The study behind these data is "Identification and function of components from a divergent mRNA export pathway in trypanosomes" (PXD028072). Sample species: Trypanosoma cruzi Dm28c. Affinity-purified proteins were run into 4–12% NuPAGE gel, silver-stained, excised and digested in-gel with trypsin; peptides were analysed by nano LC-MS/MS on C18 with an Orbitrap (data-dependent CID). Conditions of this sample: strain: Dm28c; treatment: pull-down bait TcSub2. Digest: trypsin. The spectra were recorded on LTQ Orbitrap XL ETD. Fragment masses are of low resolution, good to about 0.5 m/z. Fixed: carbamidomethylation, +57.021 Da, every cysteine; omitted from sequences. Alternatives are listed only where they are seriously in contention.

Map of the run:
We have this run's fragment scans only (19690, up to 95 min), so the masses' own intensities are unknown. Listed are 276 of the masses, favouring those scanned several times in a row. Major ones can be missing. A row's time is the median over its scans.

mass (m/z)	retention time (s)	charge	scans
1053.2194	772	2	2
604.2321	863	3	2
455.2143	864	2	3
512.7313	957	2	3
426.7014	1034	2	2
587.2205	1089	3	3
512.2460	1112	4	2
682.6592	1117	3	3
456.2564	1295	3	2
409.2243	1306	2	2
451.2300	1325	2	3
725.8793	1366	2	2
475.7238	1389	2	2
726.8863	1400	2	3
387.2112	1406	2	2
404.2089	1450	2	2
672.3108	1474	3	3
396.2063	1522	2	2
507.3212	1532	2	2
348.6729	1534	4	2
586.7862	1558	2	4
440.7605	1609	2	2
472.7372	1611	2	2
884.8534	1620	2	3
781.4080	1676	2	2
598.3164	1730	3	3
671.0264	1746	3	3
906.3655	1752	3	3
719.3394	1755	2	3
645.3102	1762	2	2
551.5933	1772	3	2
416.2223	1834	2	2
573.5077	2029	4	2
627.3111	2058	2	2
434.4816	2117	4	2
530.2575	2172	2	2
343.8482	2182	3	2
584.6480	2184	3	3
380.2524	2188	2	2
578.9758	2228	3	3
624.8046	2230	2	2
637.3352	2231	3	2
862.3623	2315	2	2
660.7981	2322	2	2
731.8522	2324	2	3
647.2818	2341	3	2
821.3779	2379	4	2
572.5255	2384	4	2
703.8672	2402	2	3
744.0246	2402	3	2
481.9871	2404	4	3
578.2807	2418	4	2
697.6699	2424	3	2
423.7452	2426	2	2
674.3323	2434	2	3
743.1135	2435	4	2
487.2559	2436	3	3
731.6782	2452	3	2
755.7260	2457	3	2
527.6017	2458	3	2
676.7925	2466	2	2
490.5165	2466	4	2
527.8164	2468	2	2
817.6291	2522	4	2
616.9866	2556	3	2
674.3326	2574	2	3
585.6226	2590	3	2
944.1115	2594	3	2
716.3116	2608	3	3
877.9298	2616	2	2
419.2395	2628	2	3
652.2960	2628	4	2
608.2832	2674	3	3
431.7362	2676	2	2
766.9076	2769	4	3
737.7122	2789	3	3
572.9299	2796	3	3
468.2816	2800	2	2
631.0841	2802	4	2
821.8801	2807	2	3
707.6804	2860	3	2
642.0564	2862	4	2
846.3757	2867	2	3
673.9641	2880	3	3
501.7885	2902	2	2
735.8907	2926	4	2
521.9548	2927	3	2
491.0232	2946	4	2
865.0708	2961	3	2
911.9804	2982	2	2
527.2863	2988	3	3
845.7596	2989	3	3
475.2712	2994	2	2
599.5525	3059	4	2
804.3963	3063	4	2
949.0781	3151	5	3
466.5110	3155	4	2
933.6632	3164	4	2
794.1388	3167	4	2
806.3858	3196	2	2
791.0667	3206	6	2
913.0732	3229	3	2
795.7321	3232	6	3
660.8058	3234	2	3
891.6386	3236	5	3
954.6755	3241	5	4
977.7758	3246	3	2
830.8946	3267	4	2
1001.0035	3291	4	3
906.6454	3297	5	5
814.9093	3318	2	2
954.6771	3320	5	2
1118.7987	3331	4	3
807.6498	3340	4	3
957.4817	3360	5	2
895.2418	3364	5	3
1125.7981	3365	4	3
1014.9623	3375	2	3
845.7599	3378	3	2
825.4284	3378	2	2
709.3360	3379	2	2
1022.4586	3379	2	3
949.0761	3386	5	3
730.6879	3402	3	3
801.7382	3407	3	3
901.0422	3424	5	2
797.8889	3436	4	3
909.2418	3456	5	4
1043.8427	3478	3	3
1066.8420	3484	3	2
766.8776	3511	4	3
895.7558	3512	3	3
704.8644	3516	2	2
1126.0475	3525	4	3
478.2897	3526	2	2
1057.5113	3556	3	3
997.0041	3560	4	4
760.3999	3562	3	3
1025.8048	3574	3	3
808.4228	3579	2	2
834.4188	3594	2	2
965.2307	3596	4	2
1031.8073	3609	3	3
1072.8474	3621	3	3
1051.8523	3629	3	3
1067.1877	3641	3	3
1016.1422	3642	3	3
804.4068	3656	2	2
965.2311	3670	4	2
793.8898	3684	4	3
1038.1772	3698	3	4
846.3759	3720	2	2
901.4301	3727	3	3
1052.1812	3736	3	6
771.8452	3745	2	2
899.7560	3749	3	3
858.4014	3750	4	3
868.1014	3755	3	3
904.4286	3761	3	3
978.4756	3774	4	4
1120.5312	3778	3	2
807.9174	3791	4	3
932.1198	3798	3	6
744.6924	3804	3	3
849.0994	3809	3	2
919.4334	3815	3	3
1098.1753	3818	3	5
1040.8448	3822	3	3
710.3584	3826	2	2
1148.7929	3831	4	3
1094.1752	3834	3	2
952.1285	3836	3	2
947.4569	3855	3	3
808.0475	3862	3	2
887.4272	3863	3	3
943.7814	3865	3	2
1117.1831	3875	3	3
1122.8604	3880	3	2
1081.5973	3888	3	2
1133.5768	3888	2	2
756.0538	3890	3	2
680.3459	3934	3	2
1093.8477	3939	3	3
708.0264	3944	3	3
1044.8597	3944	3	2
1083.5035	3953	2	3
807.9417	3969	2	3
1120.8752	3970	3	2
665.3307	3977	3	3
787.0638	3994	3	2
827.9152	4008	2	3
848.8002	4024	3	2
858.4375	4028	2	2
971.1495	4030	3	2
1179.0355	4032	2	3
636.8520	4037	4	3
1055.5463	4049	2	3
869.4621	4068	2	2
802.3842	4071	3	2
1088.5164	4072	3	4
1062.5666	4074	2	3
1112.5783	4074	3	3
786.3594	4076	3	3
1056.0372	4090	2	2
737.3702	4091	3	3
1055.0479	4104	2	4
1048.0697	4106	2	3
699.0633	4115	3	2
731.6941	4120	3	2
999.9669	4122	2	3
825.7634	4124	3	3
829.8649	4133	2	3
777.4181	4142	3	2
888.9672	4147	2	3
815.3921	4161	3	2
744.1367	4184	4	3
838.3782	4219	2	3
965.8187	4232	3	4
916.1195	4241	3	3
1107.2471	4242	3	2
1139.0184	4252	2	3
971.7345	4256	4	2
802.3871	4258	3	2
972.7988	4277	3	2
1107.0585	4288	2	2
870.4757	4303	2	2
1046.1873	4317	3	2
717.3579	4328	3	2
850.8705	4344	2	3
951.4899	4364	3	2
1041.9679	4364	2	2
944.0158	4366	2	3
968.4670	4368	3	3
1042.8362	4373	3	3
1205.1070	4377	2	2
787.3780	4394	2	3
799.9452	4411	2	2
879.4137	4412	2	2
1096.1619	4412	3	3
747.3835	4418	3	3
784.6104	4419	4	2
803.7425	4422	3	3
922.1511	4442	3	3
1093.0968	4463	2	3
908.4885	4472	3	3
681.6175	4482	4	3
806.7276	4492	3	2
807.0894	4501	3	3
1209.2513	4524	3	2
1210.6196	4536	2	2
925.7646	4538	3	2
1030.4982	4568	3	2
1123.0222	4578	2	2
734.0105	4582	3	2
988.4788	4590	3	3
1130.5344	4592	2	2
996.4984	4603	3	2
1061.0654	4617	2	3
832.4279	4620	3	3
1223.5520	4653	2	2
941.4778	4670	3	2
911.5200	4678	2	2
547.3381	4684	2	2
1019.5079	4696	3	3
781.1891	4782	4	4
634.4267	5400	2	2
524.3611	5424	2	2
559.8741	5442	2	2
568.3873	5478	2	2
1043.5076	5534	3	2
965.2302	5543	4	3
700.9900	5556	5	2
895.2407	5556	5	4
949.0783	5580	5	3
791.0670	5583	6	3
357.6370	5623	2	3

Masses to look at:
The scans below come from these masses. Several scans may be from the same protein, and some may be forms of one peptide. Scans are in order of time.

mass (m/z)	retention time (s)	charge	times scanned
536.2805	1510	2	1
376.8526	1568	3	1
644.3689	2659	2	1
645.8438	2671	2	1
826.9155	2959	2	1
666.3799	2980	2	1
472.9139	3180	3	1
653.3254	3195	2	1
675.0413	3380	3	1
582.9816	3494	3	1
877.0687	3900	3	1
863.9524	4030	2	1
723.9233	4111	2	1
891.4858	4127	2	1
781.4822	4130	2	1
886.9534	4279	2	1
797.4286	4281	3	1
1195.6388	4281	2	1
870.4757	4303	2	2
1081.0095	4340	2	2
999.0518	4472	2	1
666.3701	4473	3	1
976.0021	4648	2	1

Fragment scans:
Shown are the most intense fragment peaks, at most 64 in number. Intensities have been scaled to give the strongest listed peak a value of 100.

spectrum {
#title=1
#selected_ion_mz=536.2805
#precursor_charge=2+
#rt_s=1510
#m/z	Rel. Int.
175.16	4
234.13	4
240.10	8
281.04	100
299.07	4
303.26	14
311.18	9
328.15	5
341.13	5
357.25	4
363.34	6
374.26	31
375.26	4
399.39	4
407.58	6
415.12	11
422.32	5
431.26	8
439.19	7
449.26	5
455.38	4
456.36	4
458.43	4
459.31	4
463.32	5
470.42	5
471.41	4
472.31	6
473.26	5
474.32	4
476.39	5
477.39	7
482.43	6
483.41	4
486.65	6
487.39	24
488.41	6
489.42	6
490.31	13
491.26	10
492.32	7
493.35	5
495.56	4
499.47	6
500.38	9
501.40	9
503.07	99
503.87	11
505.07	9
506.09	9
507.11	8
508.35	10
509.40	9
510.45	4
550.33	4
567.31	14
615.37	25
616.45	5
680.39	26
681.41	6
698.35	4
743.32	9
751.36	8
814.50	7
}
Ions assigned: 175.16 y1, 303.26 y2, 374.26 y3, 487.39 y4, 615.37 y5, 743.32 y6, 814.50 y7, 698.35 b6, 357.25 y3-17, 240.10 b2-18, 311.18 b3-18, 439.19 b4-18, 567.31 b5-18, 680.39 b6-18, 751.36 b7-18, 375.26 y3 isotope, 488.41 y4 isotope, 616.45 y5 isotope
What it could be:
1) EQAQQLAQR (confidence 0.99)
Source protein: Small GTP-binding protein Rab18 (TCDM_11609, V5D027)

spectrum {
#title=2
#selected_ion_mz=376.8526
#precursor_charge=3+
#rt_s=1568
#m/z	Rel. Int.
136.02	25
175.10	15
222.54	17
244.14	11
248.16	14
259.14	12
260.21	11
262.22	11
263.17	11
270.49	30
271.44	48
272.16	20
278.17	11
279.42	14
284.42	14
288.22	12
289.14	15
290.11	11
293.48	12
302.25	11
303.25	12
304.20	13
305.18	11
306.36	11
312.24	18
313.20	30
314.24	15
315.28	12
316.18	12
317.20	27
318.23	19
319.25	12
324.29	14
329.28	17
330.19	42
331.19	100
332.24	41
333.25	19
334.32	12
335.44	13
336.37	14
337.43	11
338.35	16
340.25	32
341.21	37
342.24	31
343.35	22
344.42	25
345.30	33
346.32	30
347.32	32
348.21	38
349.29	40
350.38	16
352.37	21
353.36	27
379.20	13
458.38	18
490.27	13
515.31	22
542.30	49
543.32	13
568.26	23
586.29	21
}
Ions assigned: -
What it could be: unidentified

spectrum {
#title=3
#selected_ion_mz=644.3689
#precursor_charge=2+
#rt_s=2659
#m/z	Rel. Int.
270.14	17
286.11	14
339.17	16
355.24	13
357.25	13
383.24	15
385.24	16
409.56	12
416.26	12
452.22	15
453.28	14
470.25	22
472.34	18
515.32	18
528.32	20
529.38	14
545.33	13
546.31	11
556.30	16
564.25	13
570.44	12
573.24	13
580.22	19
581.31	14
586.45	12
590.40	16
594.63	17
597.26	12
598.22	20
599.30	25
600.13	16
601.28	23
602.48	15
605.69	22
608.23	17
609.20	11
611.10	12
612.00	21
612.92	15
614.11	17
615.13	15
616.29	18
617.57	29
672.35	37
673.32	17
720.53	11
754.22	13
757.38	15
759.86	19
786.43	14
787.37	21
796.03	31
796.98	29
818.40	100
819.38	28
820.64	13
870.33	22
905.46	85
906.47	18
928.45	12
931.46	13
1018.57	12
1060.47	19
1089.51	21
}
Ions assigned: 818.40 y7, 905.46 y8, 1018.57 y9, 1089.51 y10, 545.33 y10^2, 270.14 b3, 383.24 b4, 470.25 b5, 452.22 b5-18, 355.24 a4, 819.38 y7 isotope, 906.47 y8 isotope
What it could be:
1) VVAISPPYSQVK (confidence 0.85)
Source protein: Uncharacterized protein (TCDM_04320, V5B1R9)

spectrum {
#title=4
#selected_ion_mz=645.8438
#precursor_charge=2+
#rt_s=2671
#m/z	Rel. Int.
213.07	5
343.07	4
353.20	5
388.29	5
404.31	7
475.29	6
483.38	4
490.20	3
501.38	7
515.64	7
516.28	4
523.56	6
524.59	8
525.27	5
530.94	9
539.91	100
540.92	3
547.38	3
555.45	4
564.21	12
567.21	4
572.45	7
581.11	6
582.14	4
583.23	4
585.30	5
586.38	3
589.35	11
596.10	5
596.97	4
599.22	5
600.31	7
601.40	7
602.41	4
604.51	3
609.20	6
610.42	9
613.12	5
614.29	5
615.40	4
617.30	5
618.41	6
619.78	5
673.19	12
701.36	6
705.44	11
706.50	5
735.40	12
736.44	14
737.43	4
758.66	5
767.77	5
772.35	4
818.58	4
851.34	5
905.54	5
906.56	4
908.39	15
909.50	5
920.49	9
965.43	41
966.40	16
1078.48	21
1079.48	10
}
Ions assigned: 404.31 y3, 475.29 y4, 589.35 y5, 736.44 y6, 851.34 y7, 908.39 y8, 965.43 y9, 1078.48 y10, 539.91 y10^2, 555.45 b6, 530.94 y10-18^2, 737.43 y6 isotope, 909.50 y8 isotope, 966.40 y9 isotope, 1079.48 y10 isotope
What it could be:
1) VIIGGDFNATQR (confidence 0.99)
Source protein: Eukaryotic translation initiation factor 3 subunit (TCDM_06133, V5BLM5)

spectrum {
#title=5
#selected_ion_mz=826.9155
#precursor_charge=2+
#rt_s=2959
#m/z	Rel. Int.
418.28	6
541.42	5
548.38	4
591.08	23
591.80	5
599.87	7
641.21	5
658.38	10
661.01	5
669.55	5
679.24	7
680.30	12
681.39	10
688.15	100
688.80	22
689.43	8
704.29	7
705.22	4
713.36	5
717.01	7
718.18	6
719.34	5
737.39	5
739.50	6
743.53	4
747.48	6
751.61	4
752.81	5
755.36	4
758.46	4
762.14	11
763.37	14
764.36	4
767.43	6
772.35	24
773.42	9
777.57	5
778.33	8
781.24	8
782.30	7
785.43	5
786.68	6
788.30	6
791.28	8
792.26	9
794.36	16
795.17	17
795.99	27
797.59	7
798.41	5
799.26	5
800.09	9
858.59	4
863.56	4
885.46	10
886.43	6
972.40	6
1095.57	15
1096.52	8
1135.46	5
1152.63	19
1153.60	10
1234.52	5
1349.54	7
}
Ions assigned: 658.38 y6, 772.35 y7, 885.46 y8, 1095.57 y10, 548.38 y10^2, 1152.63 y11, 755.36 y7-17, 863.56 b9-18, 773.42 y7 isotope, 886.43 y8 isotope, 1096.52 y10 isotope, 1153.60 y11 isotope
What it could be:
1) SLDGQGPLLNSTNSHL (confidence 0.90)
Source protein: FAD-binding PCMH-type domain-containing protein (TCDM_05168, V5BEU1)

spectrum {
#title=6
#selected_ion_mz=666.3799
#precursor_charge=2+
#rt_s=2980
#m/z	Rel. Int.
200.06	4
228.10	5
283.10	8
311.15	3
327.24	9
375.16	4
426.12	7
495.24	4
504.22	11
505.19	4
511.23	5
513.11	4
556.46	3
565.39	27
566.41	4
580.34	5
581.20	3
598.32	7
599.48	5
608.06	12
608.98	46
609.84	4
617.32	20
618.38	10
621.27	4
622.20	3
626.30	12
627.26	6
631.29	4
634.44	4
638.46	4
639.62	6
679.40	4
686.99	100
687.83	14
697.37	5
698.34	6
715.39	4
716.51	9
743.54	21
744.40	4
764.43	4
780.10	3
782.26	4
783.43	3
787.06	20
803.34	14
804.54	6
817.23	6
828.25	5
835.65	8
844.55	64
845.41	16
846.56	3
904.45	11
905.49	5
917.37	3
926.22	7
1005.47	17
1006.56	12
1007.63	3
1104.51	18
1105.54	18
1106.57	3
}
Ions assigned: 375.16 y3, 504.22 y4, 617.32 y5, 716.51 y6, 803.34 y7, 904.45 y8, 1005.47 y9, 1104.51 y10, 608.98 y11^2, 228.10 b2, 327.24 b3, 715.39 b7, 511.23 b5-18, 598.32 b6-18, 697.37 b7-18, 200.06 a2, 505.19 y4 isotope, 618.38 y5 isotope, 905.49 y8 isotope, 1006.56 y9 isotope
What it could be:
1) NIVTTSVIETVR (confidence 0.99)
Source protein: Eukaryotic translation initiation factor 3 subunit 8 (TCDM_05994, V5DDW8)

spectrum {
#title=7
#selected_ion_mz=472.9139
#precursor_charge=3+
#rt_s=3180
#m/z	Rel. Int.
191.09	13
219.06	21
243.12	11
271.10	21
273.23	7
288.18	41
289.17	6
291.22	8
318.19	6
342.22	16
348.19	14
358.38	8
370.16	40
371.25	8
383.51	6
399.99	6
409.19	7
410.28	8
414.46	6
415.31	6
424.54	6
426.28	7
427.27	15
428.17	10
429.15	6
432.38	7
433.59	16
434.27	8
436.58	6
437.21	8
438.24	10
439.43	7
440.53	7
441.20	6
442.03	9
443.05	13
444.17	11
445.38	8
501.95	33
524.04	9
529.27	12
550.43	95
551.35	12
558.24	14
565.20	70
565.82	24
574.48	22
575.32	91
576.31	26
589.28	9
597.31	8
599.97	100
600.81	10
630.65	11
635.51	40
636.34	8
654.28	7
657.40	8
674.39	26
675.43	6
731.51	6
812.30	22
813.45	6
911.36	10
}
Ions assigned: 288.18 y2, 589.28 y5, 433.59 y7^2, 501.95 y8^2, 550.43 y9^2, 599.97 y10^2, 635.51 y11^2, 219.06 b2, 318.19 b3, 565.20 b10^2, 271.10 y2-17, 191.09 a2
What it could be:
1) FAVPHFESVDLR (confidence 0.99)
Source protein: Uncharacterized protein (TCDM_07556, V5DAB9)

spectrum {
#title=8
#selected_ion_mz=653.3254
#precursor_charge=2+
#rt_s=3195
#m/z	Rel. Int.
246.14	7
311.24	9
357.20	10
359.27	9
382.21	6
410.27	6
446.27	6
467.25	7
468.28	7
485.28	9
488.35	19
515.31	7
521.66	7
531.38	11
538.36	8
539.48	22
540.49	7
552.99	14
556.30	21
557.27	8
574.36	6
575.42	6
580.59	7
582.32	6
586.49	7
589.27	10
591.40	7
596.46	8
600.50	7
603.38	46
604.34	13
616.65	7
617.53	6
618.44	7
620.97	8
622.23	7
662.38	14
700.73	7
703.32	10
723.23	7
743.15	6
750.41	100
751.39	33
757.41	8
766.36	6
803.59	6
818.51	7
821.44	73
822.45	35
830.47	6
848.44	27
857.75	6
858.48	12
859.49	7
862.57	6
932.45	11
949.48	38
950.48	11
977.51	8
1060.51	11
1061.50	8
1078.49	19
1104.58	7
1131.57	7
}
Ions assigned: 246.14 y2, 359.27 y3, 488.35 y4, 603.38 y5, 750.41 y6, 821.44 y7, 949.48 y8, 1078.49 y9, 589.27 y10^2, 357.20 b4, 485.28 b5, 556.30 b6, 703.32 b7, 818.51 b8, 1060.51 b10, 1131.57 b11, 932.45 y8-17, 467.25 b5-18, 468.28 b5-17, 538.36 b6-18, 557.27 b6 isotope, 604.34 y5 isotope, 751.39 y6 isotope, 822.45 y7 isotope, 950.48 y8 isotope
What it could be:
1) AGVEQAFDELAR (confidence 0.99)
Source protein: Small GTP-binding protein Rab18 (TCDM_11609, V5D027)

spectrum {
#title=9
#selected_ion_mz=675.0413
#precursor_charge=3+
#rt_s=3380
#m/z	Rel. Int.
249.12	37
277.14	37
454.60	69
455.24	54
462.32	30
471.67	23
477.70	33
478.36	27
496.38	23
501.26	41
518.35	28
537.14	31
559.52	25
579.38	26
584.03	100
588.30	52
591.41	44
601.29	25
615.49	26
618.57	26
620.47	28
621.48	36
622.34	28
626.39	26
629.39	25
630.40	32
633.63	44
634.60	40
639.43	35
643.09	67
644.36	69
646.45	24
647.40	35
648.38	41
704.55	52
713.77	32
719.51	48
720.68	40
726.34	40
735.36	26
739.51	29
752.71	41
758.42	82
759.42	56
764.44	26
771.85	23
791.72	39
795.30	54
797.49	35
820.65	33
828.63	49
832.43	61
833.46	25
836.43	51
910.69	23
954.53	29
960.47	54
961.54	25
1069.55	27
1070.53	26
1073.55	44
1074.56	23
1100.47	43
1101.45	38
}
Ions assigned: 758.42 y7, 643.09 y12^2, 820.65 y15^2, 626.39 b7, 739.51 b8, 584.03 b12^2, 633.63 b13^2, 954.53 y9 or b10, 1069.55 y10 or b11
What it could be:
1) LAGAALELSQDPVSSPVLQK (confidence 0.80)
Source protein: Pumilio/PUF RNA binding protein 7 (TCDM_05087, V5DFW5), if the peptide is right

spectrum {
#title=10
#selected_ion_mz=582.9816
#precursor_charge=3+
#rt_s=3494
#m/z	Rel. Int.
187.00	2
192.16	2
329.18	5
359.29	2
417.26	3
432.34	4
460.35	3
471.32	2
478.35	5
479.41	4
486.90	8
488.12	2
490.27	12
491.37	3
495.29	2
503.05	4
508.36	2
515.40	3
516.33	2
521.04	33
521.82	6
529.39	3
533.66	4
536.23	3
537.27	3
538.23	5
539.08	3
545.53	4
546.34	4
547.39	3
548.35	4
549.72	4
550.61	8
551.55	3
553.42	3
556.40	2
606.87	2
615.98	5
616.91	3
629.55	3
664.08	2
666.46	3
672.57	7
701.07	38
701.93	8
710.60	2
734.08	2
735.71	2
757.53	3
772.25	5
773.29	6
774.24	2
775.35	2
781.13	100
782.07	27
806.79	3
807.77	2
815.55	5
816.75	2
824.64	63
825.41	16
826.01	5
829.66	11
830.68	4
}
Ions assigned: 432.34 y4, 486.90 y9^2, 701.07 y13^2, 781.13 y14^2, 521.04 y14^3, 824.64 y15^2, 187.00 b2, 775.35 b7
What it could be:
1) VSCGIEEAKDLITALK (confidence 0.99)
Source protein: plant cystathionine gamma-synthase (TCDM_00169, V5DUQ5)

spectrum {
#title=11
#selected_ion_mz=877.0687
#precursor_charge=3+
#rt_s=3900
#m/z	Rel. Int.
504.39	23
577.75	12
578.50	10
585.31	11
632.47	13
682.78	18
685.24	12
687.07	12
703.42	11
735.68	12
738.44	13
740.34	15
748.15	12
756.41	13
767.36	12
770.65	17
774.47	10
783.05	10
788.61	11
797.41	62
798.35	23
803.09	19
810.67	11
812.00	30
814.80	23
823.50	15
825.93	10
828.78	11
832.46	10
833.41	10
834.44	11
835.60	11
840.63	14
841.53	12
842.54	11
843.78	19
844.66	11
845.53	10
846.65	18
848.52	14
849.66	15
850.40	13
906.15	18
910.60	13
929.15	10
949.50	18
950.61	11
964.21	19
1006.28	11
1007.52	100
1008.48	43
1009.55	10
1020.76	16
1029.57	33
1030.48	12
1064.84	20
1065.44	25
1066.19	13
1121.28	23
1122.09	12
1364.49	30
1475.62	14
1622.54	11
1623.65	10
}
Ions assigned: 585.31 y5, 797.41 y7, 910.60 y8, 1007.52 y9, 504.39 y9^2, 828.78 y14^2, 964.21 y17^2, 1121.28 y21^2, 632.47 b7, 703.42 b8, 774.47 b9, 1475.62 b15, 738.44 b15^2, 1622.54 b16, 812.00 b16^2, 685.24 b8-18, 756.41 b9-18, 803.09 b16-18^2, 798.35 y7 isotope, 1008.48 y9 isotope, 1623.65 b16 isotope
What it could be:
1) ETSAATAAAQAEEDEFPLPDFGYAK (confidence 0.90)
Source protein: Pumilio/PUF RNA binding protein 7 (TCDM_05087, V5DFW5)

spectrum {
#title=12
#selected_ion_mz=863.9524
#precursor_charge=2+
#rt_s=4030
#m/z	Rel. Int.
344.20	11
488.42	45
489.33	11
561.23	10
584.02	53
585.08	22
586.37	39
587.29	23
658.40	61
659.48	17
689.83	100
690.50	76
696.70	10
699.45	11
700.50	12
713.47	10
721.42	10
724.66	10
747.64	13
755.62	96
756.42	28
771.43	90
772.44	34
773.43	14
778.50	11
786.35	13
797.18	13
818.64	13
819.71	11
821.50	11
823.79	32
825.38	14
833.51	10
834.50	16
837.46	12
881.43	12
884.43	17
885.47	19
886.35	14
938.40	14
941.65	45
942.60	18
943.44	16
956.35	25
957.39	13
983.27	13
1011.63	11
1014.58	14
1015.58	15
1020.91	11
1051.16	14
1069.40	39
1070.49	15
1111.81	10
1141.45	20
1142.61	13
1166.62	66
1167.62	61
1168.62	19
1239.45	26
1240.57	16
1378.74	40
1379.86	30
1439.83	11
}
Ions assigned: 488.42 y4, 658.40 y6, 771.43 y7, 884.43 y8, 941.65 y9, 1166.62 y11, 584.02 y11^2, 1378.74 y13, 689.83 y13^2, 755.62 y14^2, 561.23 b5, 786.35 b7, 956.35 b9, 1069.40 b10, 1239.45 b12, 938.40 b9-18, 489.33 y4 isotope, 659.48 y6 isotope, 772.44 y7 isotope, 942.60 y9 isotope, 957.39 b9 isotope, 1070.49 b10 isotope, 1167.62 y11 isotope, 1240.57 b12 isotope, 1379.86 y13 isotope
What it could be:
1) GCMPDPQGIIGISILR (confidence 0.99)
Source protein: uracil phosphoribosyltransferase (TCDM_07304, V5BA93)

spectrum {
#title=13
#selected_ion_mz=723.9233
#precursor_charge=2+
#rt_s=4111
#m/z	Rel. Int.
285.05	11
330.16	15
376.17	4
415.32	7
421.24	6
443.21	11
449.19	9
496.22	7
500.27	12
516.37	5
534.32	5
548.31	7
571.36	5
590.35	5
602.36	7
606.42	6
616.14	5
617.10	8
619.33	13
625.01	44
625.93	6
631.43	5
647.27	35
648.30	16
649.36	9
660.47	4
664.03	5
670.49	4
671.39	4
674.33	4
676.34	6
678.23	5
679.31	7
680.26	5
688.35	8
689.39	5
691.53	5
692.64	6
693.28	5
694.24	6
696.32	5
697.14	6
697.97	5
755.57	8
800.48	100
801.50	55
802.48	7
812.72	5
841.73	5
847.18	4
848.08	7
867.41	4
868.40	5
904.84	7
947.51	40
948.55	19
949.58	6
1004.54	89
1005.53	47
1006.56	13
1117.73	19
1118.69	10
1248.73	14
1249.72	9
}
Ions assigned: 376.17 y4, 590.35 y6, 800.48 y8, 947.51 y9, 1004.54 y10, 1117.73 y11, 1248.73 y12, 625.01 y12^2, 674.33 y13^2, 330.16 b3, 443.21 b4, 500.27 b5, 647.27 b6, 415.32 a4, 619.33 a6, 648.30 b6 isotope, 801.50 y8 isotope, 948.55 y9 isotope, 1005.53 y10 isotope, 1118.69 y11 isotope, 1249.72 y12 isotope
What it could be:
1) VVMLGFPLTLSAAK (confidence 0.99)
Source protein: RRM domain-containing protein (TCDM_00381, V5DU29)

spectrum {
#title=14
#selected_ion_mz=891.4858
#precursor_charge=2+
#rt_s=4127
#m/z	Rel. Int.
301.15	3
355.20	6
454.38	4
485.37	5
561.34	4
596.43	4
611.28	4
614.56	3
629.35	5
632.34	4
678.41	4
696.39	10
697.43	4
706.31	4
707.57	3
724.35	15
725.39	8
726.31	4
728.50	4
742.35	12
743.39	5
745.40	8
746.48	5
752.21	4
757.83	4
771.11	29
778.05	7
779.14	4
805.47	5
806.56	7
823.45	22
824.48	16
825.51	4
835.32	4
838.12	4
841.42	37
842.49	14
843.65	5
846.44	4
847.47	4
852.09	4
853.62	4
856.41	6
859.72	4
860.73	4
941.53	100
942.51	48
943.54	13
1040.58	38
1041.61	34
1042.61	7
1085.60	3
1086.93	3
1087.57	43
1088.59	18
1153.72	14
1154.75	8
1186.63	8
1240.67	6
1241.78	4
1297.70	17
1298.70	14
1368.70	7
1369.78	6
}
Ions assigned: 561.34 y5, 632.34 y6, 745.40 y7, 941.53 y9, 1040.58 y10, 1153.72 y11, 1240.67 y12, 1297.70 y13, 1368.70 y14, 805.47 y16^2, 301.15 b3, 485.37 b5, 629.35 b7, 742.35 b8, 841.42 b9, 611.28 b7-18, 724.35 b8-18, 823.45 b9-18, 743.39 b8 isotope, 842.49 b9 isotope, 942.51 y9 isotope, 1154.75 y11 isotope, 1241.78 y12 isotope, 1298.70 y13 isotope, 1369.78 y14 isotope
What it could be:
1) DGQIAGSLVPVLADDIAK (confidence 0.99)
Source protein: RRM domain-containing protein (TCDM_00381, V5DU29)

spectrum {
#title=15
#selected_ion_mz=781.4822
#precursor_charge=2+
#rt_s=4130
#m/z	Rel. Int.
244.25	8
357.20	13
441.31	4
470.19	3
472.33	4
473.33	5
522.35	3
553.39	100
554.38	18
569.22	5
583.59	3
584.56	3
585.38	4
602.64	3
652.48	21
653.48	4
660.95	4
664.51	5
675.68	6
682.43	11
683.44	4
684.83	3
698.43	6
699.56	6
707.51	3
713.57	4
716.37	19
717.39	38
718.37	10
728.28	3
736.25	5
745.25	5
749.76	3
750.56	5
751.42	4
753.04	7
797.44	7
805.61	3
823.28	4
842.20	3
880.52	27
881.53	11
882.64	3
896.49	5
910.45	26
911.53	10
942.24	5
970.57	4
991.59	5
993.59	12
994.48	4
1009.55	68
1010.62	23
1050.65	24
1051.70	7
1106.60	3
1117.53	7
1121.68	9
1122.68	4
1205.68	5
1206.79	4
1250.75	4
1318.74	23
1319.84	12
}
Ions assigned: 244.25 y2, 357.20 y3, 553.39 y5, 652.48 y6, 880.52 y8, 993.59 y9, 1050.65 y10, 1121.68 y11, 1250.75 y12, 441.31 b4, 569.22 b6, 682.43 b7, 797.44 b8, 910.45 b9, 1009.55 b10, 1106.60 b11, 1205.68 b12, 1318.74 b13, 664.51 b7-18, 991.59 b10-18, 716.37 y14-18^2 or y14-17^2, 554.38 y5 isotope, 653.48 y6 isotope, 683.44 b7 isotope, 881.53 y8 isotope, 911.53 b9 isotope, 994.48 y9 isotope, 1010.62 b10 isotope, 1051.70 y10 isotope, 1122.68 y11 isotope, 1206.79 b12 isotope, 1319.84 b13 isotope
What it could be:
1) LVVEAGLDLVPVLPK (confidence 0.99)
Source protein: uracil phosphoribosyltransferase (TCDM_07304, V5BA93)

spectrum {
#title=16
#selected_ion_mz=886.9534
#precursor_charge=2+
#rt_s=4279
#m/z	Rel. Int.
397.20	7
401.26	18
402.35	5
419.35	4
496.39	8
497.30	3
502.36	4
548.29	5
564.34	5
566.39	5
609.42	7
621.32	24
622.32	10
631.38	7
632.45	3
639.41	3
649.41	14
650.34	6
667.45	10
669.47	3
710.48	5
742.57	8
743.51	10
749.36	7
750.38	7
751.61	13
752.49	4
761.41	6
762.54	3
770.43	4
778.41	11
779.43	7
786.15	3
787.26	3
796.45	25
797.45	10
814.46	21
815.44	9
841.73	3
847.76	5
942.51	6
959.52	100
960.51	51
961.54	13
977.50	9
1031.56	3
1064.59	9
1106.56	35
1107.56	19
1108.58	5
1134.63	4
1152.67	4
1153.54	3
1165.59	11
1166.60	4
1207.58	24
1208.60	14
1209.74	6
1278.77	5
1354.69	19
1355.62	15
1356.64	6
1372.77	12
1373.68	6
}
Ions assigned: 564.34 y4, 621.32 y5, 749.36 y6, 959.52 y8, 1106.56 y9, 1207.58 y10, 1354.69 y11, 751.61 y12^2, 419.35 b4, 566.39 b5, 667.45 b6, 814.46 b7, 1152.67 b10, 1372.77 b12, 942.51 y8-17, 548.29 b5-18, 649.41 b6-18, 796.45 b7-18, 1134.63 b10-18, 639.41 a6, 401.26 y3 or b4-18, 622.32 y5 isotope, 797.45 b7-18 isotope, 815.44 b7 isotope, 960.51 y8 isotope, 1107.56 y9 isotope, 1153.54 b10 isotope, 1208.60 y10 isotope, 1355.62 y11 isotope, 1373.68 b12 isotope
What it could be:
1) SALFFTFPLQGYPER (confidence 0.99)
Source protein: Eukaryotic translation initiation factor 3 subunit (TCDM_06133, V5BLM5)

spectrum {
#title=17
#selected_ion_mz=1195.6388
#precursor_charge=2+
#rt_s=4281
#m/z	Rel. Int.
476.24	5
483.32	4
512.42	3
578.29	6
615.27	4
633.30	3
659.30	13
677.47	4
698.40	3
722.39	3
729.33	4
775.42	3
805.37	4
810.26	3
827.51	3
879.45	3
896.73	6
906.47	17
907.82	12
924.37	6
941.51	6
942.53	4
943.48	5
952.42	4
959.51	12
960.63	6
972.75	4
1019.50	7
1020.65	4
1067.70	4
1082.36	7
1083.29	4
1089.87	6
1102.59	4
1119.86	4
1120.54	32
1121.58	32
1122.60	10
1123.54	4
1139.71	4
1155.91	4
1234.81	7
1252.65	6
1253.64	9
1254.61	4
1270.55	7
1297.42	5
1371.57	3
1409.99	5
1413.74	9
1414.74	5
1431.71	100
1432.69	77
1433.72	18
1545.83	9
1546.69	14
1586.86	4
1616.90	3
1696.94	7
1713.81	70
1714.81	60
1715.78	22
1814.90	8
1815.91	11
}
Ions assigned: 476.24 y4, 805.37 y7, 906.47 y8, 1019.50 y9, 1120.54 y10, 1431.71 y13, 1545.83 y14, 1616.90 y15, 1713.81 y16, 1814.90 y17, 907.82 y17^2, 677.47 b6, 959.51 b9, 1270.55 b12, 1371.57 b13, 1102.59 y10-18, 1413.74 y13-18, 1696.94 y16-17, 659.30 b6-18, 827.51 b8-18, 941.51 b9-18, 1252.65 b12-18, 1253.64 b12-17, 960.63 b9 isotope, 1020.65 y9 isotope, 1254.61 b12-17 isotope, 1432.69 y13 isotope, 1714.81 y16 isotope
What it could be:
1) LVFSETPANPTLTLTDLTELSK (confidence 0.99)
Source protein: plant cystathionine gamma-synthase (TCDM_00169, V5DUQ5)

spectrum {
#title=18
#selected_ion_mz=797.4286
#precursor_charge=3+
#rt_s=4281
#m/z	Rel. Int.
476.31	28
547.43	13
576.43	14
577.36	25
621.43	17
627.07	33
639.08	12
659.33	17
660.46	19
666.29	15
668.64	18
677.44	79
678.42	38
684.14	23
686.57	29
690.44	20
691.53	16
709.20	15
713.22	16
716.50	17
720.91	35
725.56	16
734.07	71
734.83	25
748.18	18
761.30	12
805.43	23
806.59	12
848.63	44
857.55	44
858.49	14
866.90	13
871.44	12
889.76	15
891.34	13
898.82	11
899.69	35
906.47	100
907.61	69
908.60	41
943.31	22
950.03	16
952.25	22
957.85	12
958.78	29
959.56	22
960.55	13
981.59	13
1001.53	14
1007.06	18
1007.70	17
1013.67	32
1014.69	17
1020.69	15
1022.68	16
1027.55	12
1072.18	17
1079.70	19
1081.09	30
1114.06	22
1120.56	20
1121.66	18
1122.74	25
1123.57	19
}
Same neutral mass as scan 17, at another charge and at about the same time. Recurring here: that scan's y4, y7, y8 and y10.
Ions assigned: 476.31 y4, 577.36 y5, 690.44 y6, 805.43 y7, 906.47 y8, 1120.56 y10, 716.50 y13^2, 857.55 y16^2, 576.43 b5, 686.57 b13^2, 1022.68 b19^2, 1122.74 b21^2, 627.07 b12-18^2, 734.07 b14-18^2, 1013.67 b19-18^2, 677.44 b6 or b13-18^2, 806.59 y7 isotope, 1121.66 y10 isotope
What it could be:
1) LVFSETPANPTLTLTDLTELSK (confidence 0.90)
Source protein: plant cystathionine gamma-synthase (TCDM_00169, V5DUQ5)

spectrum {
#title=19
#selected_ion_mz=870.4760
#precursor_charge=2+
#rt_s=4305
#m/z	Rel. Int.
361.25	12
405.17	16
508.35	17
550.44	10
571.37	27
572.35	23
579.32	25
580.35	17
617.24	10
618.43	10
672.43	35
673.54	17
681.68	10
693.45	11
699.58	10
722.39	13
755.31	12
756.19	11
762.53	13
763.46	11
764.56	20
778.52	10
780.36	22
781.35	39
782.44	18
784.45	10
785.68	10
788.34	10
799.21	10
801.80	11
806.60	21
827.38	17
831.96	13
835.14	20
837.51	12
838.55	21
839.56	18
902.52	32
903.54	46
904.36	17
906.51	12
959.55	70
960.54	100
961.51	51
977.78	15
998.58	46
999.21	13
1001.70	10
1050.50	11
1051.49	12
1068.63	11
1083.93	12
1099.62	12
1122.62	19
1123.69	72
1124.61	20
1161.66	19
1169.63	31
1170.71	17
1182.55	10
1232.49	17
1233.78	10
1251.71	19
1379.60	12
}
Ions assigned: 361.25 y3, 508.35 y4, 579.32 y5, 902.52 y8, 959.55 y9, 1122.62 y10, 1379.60 y12, 617.24 b5, 780.36 b6, 837.51 b7, 906.51 a8
What it could be:
1) LVFEQYGPLLAFDVK isolated at M+1 (confidence 0.75)
2) LVFEQ(deam)YGPLLAFDVK (confidence 0.20)
Either deamidation, or the instrument picked a heavier isotope.
Source protein: RRM domain-containing protein (TCDM_00381, V5DU29)

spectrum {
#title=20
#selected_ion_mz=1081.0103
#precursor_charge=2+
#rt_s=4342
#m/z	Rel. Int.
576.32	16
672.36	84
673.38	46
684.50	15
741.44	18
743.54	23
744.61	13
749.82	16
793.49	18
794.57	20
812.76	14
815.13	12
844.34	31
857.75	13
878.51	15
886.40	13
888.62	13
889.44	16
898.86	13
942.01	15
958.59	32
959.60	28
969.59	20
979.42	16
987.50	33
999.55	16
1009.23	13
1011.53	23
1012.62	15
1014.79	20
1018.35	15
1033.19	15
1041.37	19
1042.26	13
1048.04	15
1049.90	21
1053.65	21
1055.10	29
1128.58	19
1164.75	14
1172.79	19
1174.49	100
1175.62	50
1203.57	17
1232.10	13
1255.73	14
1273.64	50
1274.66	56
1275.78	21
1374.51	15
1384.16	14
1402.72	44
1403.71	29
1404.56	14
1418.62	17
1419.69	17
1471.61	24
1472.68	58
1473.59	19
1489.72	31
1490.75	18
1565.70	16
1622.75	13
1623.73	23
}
Ions assigned: 672.36 y5, 743.54 y6, 844.34 y7, 958.59 y8, 1174.49 y10, 1273.64 y11, 1402.72 y12, 1565.70 y13, 1622.75 y14, 942.01 y16^2, 999.55 y17^2, 987.50 b8, 1203.57 b10, 1418.62 b12, 1489.72 b13, 741.44 b6-18, 1471.61 b13-18, 1472.68 b13-17, 673.38 y5 isotope, 744.61 y6 isotope, 1175.62 y10 isotope, 1403.71 y12 isotope, 1419.69 b12 isotope, 1473.59 b13-17 isotope, 1490.75 b13 isotope
What it could be:
1) YDLFGYEVDTNTAPWIEK (confidence 0.99)
Source protein: Ribonucleoprotein p18 (TCDM_06471, V5BGM9)

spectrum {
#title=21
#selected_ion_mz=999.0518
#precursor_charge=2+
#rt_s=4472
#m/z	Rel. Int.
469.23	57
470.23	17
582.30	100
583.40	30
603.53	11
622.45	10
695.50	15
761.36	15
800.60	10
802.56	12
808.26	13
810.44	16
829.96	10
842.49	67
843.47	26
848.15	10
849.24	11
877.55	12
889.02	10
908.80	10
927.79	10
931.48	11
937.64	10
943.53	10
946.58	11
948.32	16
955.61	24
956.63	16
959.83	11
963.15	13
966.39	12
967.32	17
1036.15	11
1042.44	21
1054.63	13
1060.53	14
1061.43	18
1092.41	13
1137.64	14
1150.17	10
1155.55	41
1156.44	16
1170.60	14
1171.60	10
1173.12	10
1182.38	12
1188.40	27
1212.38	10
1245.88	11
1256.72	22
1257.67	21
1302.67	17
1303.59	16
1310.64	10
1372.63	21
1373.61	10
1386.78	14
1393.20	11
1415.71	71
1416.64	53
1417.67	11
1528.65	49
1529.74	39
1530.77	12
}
Ions assigned: 469.23 y4, 582.30 y5, 695.50 y6, 842.49 y7, 955.61 y8, 1054.63 y9, 1256.72 y11, 943.53 b9, 1042.44 b10, 1155.55 b11, 1302.67 b12, 1415.71 b13, 1528.65 b14, 937.64 y8-18, 810.44 b8-18, 1137.64 b11-18, 470.23 y4 isotope, 583.40 y5 isotope, 843.47 y7 isotope, 956.63 y8 isotope, 1156.44 b11 isotope, 1257.67 y11 isotope, 1303.59 b12 isotope, 1416.64 b13 isotope, 1529.74 b14 isotope
What it could be:
1) ALQDALESDVIFILPQPK (confidence 0.90)
Source protein: Uncharacterized protein (TCDM_04320, V5B1R9)

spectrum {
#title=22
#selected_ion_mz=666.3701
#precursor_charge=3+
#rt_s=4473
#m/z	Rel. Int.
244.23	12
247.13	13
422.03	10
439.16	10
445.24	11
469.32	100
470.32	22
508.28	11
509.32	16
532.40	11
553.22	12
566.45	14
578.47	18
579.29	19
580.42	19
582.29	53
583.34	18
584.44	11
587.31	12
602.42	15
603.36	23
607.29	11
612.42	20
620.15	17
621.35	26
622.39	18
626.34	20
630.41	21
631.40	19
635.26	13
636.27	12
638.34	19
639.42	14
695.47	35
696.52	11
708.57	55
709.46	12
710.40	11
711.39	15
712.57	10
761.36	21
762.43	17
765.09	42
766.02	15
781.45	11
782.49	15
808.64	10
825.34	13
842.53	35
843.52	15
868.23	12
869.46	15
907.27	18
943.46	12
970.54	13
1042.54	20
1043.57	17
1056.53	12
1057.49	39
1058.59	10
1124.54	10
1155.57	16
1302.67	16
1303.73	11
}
Same neutral mass as scan 21, in a different charge state and at about the same time. Shared peaks include that scan's b9, b10, b11, b12, y4, y5, y6 and y7.
Ions assigned: 244.23 y2, 469.32 y4, 582.29 y5, 695.47 y6, 842.53 y7, 422.03 y7^2, 907.27 y16^2, 612.42 b6, 943.46 b9, 1042.54 b10, 1155.57 b11, 578.47 b11^2, 1302.67 b12, 708.57 b13^2, 765.09 b14^2, 470.32 y4 isotope, 583.34 y5 isotope, 696.52 y6 isotope, 843.52 y7 isotope, 1303.73 b12 isotope
What it could be:
1) ALQDALESDVIFILPQPK (confidence 0.99)
Source protein: Uncharacterized protein (TCDM_04320, V5B1R9)

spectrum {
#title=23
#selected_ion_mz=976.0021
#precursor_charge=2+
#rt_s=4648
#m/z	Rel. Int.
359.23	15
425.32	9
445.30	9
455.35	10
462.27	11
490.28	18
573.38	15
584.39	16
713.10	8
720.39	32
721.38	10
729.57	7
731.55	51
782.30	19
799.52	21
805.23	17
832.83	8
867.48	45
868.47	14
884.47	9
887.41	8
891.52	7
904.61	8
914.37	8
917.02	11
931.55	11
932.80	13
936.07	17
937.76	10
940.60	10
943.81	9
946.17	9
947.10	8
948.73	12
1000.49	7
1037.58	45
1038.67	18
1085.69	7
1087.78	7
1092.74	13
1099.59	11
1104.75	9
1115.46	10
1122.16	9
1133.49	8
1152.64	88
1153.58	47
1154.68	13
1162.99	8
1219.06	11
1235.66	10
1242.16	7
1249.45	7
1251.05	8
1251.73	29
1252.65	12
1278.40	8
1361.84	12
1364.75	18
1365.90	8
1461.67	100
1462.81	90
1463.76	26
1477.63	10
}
Ions assigned: 359.23 y3, 573.38 y5, 720.39 y6, 867.48 y7, 1037.58 y9, 1152.64 y10, 1251.73 y11, 1364.75 y12, 1461.67 y13, 731.55 y13^2, 805.23 y14^2, 490.28 b4, 799.52 b7, 914.37 b8, 462.27 a4, 721.38 y6 isotope, 868.47 y7 isotope, 1038.67 y9 isotope, 1153.58 y10 isotope, 1252.65 y11 isotope, 1365.90 y12 isotope, 1462.81 y13 isotope
What it could be:
1) VENFPLVDGLFFVDSPR (confidence 0.99)
Source protein: Putative retrotransposon hot spot (RHS) protein (C4B63_250g10, A0A2V2UJ04)

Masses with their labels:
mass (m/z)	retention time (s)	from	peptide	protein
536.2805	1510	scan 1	EQAQQLAQR	Small GTP-binding protein Rab18 (V5D027)
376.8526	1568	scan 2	unassigned	-
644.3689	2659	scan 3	VVAISPPYSQVK	Uncharacterized protein (V5B1R9)
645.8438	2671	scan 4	VIIGGDFNATQR	Eukaryotic translation initiation factor 3 subunit (V5BLM5)
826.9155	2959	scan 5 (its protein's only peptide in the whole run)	SLDGQGPLLNSTNSHL	FAD-binding PCMH-type domain-containing protein (V5BEU1) (rests on one peptide)
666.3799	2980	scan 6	NIVTTSVIETVR	Eukaryotic translation initiation factor 3 subunit 8 (V5DDW8)
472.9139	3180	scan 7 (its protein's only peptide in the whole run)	FAVPHFESVDLR	Uncharacterized protein (V5DAB9) (rests on one peptide)
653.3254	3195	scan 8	AGVEQAFDELAR	Small GTP-binding protein Rab18 (V5D027)
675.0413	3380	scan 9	LAGAALELSQDPVSSPVLQK (uncertain)	Pumilio/PUF RNA binding protein 7 (V5DFW5), if the peptide is right
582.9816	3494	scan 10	VSCGIEEAKDLITALK	plant cystathionine gamma-synthase (V5DUQ5)
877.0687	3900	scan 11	ETSAATAAAQAEEDEFPLPDFGYAK	Pumilio/PUF RNA binding protein 7 (V5DFW5)
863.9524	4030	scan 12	GCMPDPQGIIGISILR	uracil phosphoribosyltransferase (V5BA93)
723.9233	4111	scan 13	VVMLGFPLTLSAAK	RRM domain-containing protein (V5DU29)
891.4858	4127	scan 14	DGQIAGSLVPVLADDIAK	RRM domain-containing protein (V5DU29)
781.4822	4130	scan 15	LVVEAGLDLVPVLPK	uracil phosphoribosyltransferase (V5BA93)
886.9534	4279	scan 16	SALFFTFPLQGYPER	Eukaryotic translation initiation factor 3 subunit (V5BLM5)
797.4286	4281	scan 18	LVFSETPANPTLTLTDLTELSK	plant cystathionine gamma-synthase (V5DUQ5)
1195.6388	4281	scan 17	LVFSETPANPTLTLTDLTELSK	plant cystathionine gamma-synthase (V5DUQ5)
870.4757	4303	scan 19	LVFEQYGPLLAFDVK isolated at M+1 (uncertain)	RRM domain-containing protein (V5DU29)
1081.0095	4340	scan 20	YDLFGYEVDTNTAPWIEK	Ribonucleoprotein p18 (V5BGM9)
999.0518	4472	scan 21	ALQDALESDVIFILPQPK	Uncharacterized protein (V5B1R9)
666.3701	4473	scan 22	ALQDALESDVIFILPQPK	Uncharacterized protein (V5B1R9)
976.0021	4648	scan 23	VENFPLVDGLFFVDSPR	Putative retrotransposon hot spot (RHS) protein (A0A2V2UJ04)

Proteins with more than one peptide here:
- Scans 1 and 8: 2 peptides of Small GTP-binding protein Rab18 (TCDM_11609, V5D027). These scans cover residues 153-161 and 175-186 of its 218 residues.
- Scans 3, 21 and 22: 2 peptides of Uncharacterized protein (TCDM_04320, V5B1R9). These scans cover residues 222-239 and 837-848 of its 1245 residues.
- Scans 4 and 16: 2 peptides of Eukaryotic translation initiation factor 3 subunit (TCDM_06133, V5BLM5). These scans cover residues 88-102 and 188-199 of its 597 residues.
- Scans 10, 17 and 18: 2 peptides of plant cystathionine gamma-synthase (TCDM_00169, V5DUQ5). These scans cover residues 162-183 and 387-402 of its 408 residues.
- Scans 12 and 15: 2 peptides of uracil phosphoribosyltransferase (TCDM_07304, V5BA93). These scans cover residues 57-71 and 83-98 of its 236 residues.
- Scans 13, 14 and 19: 3 peptides of RRM domain-containing protein (TCDM_00381, V5DU29). These scans cover residues 460-473, 476-490 and 558-575 of its 839 residues.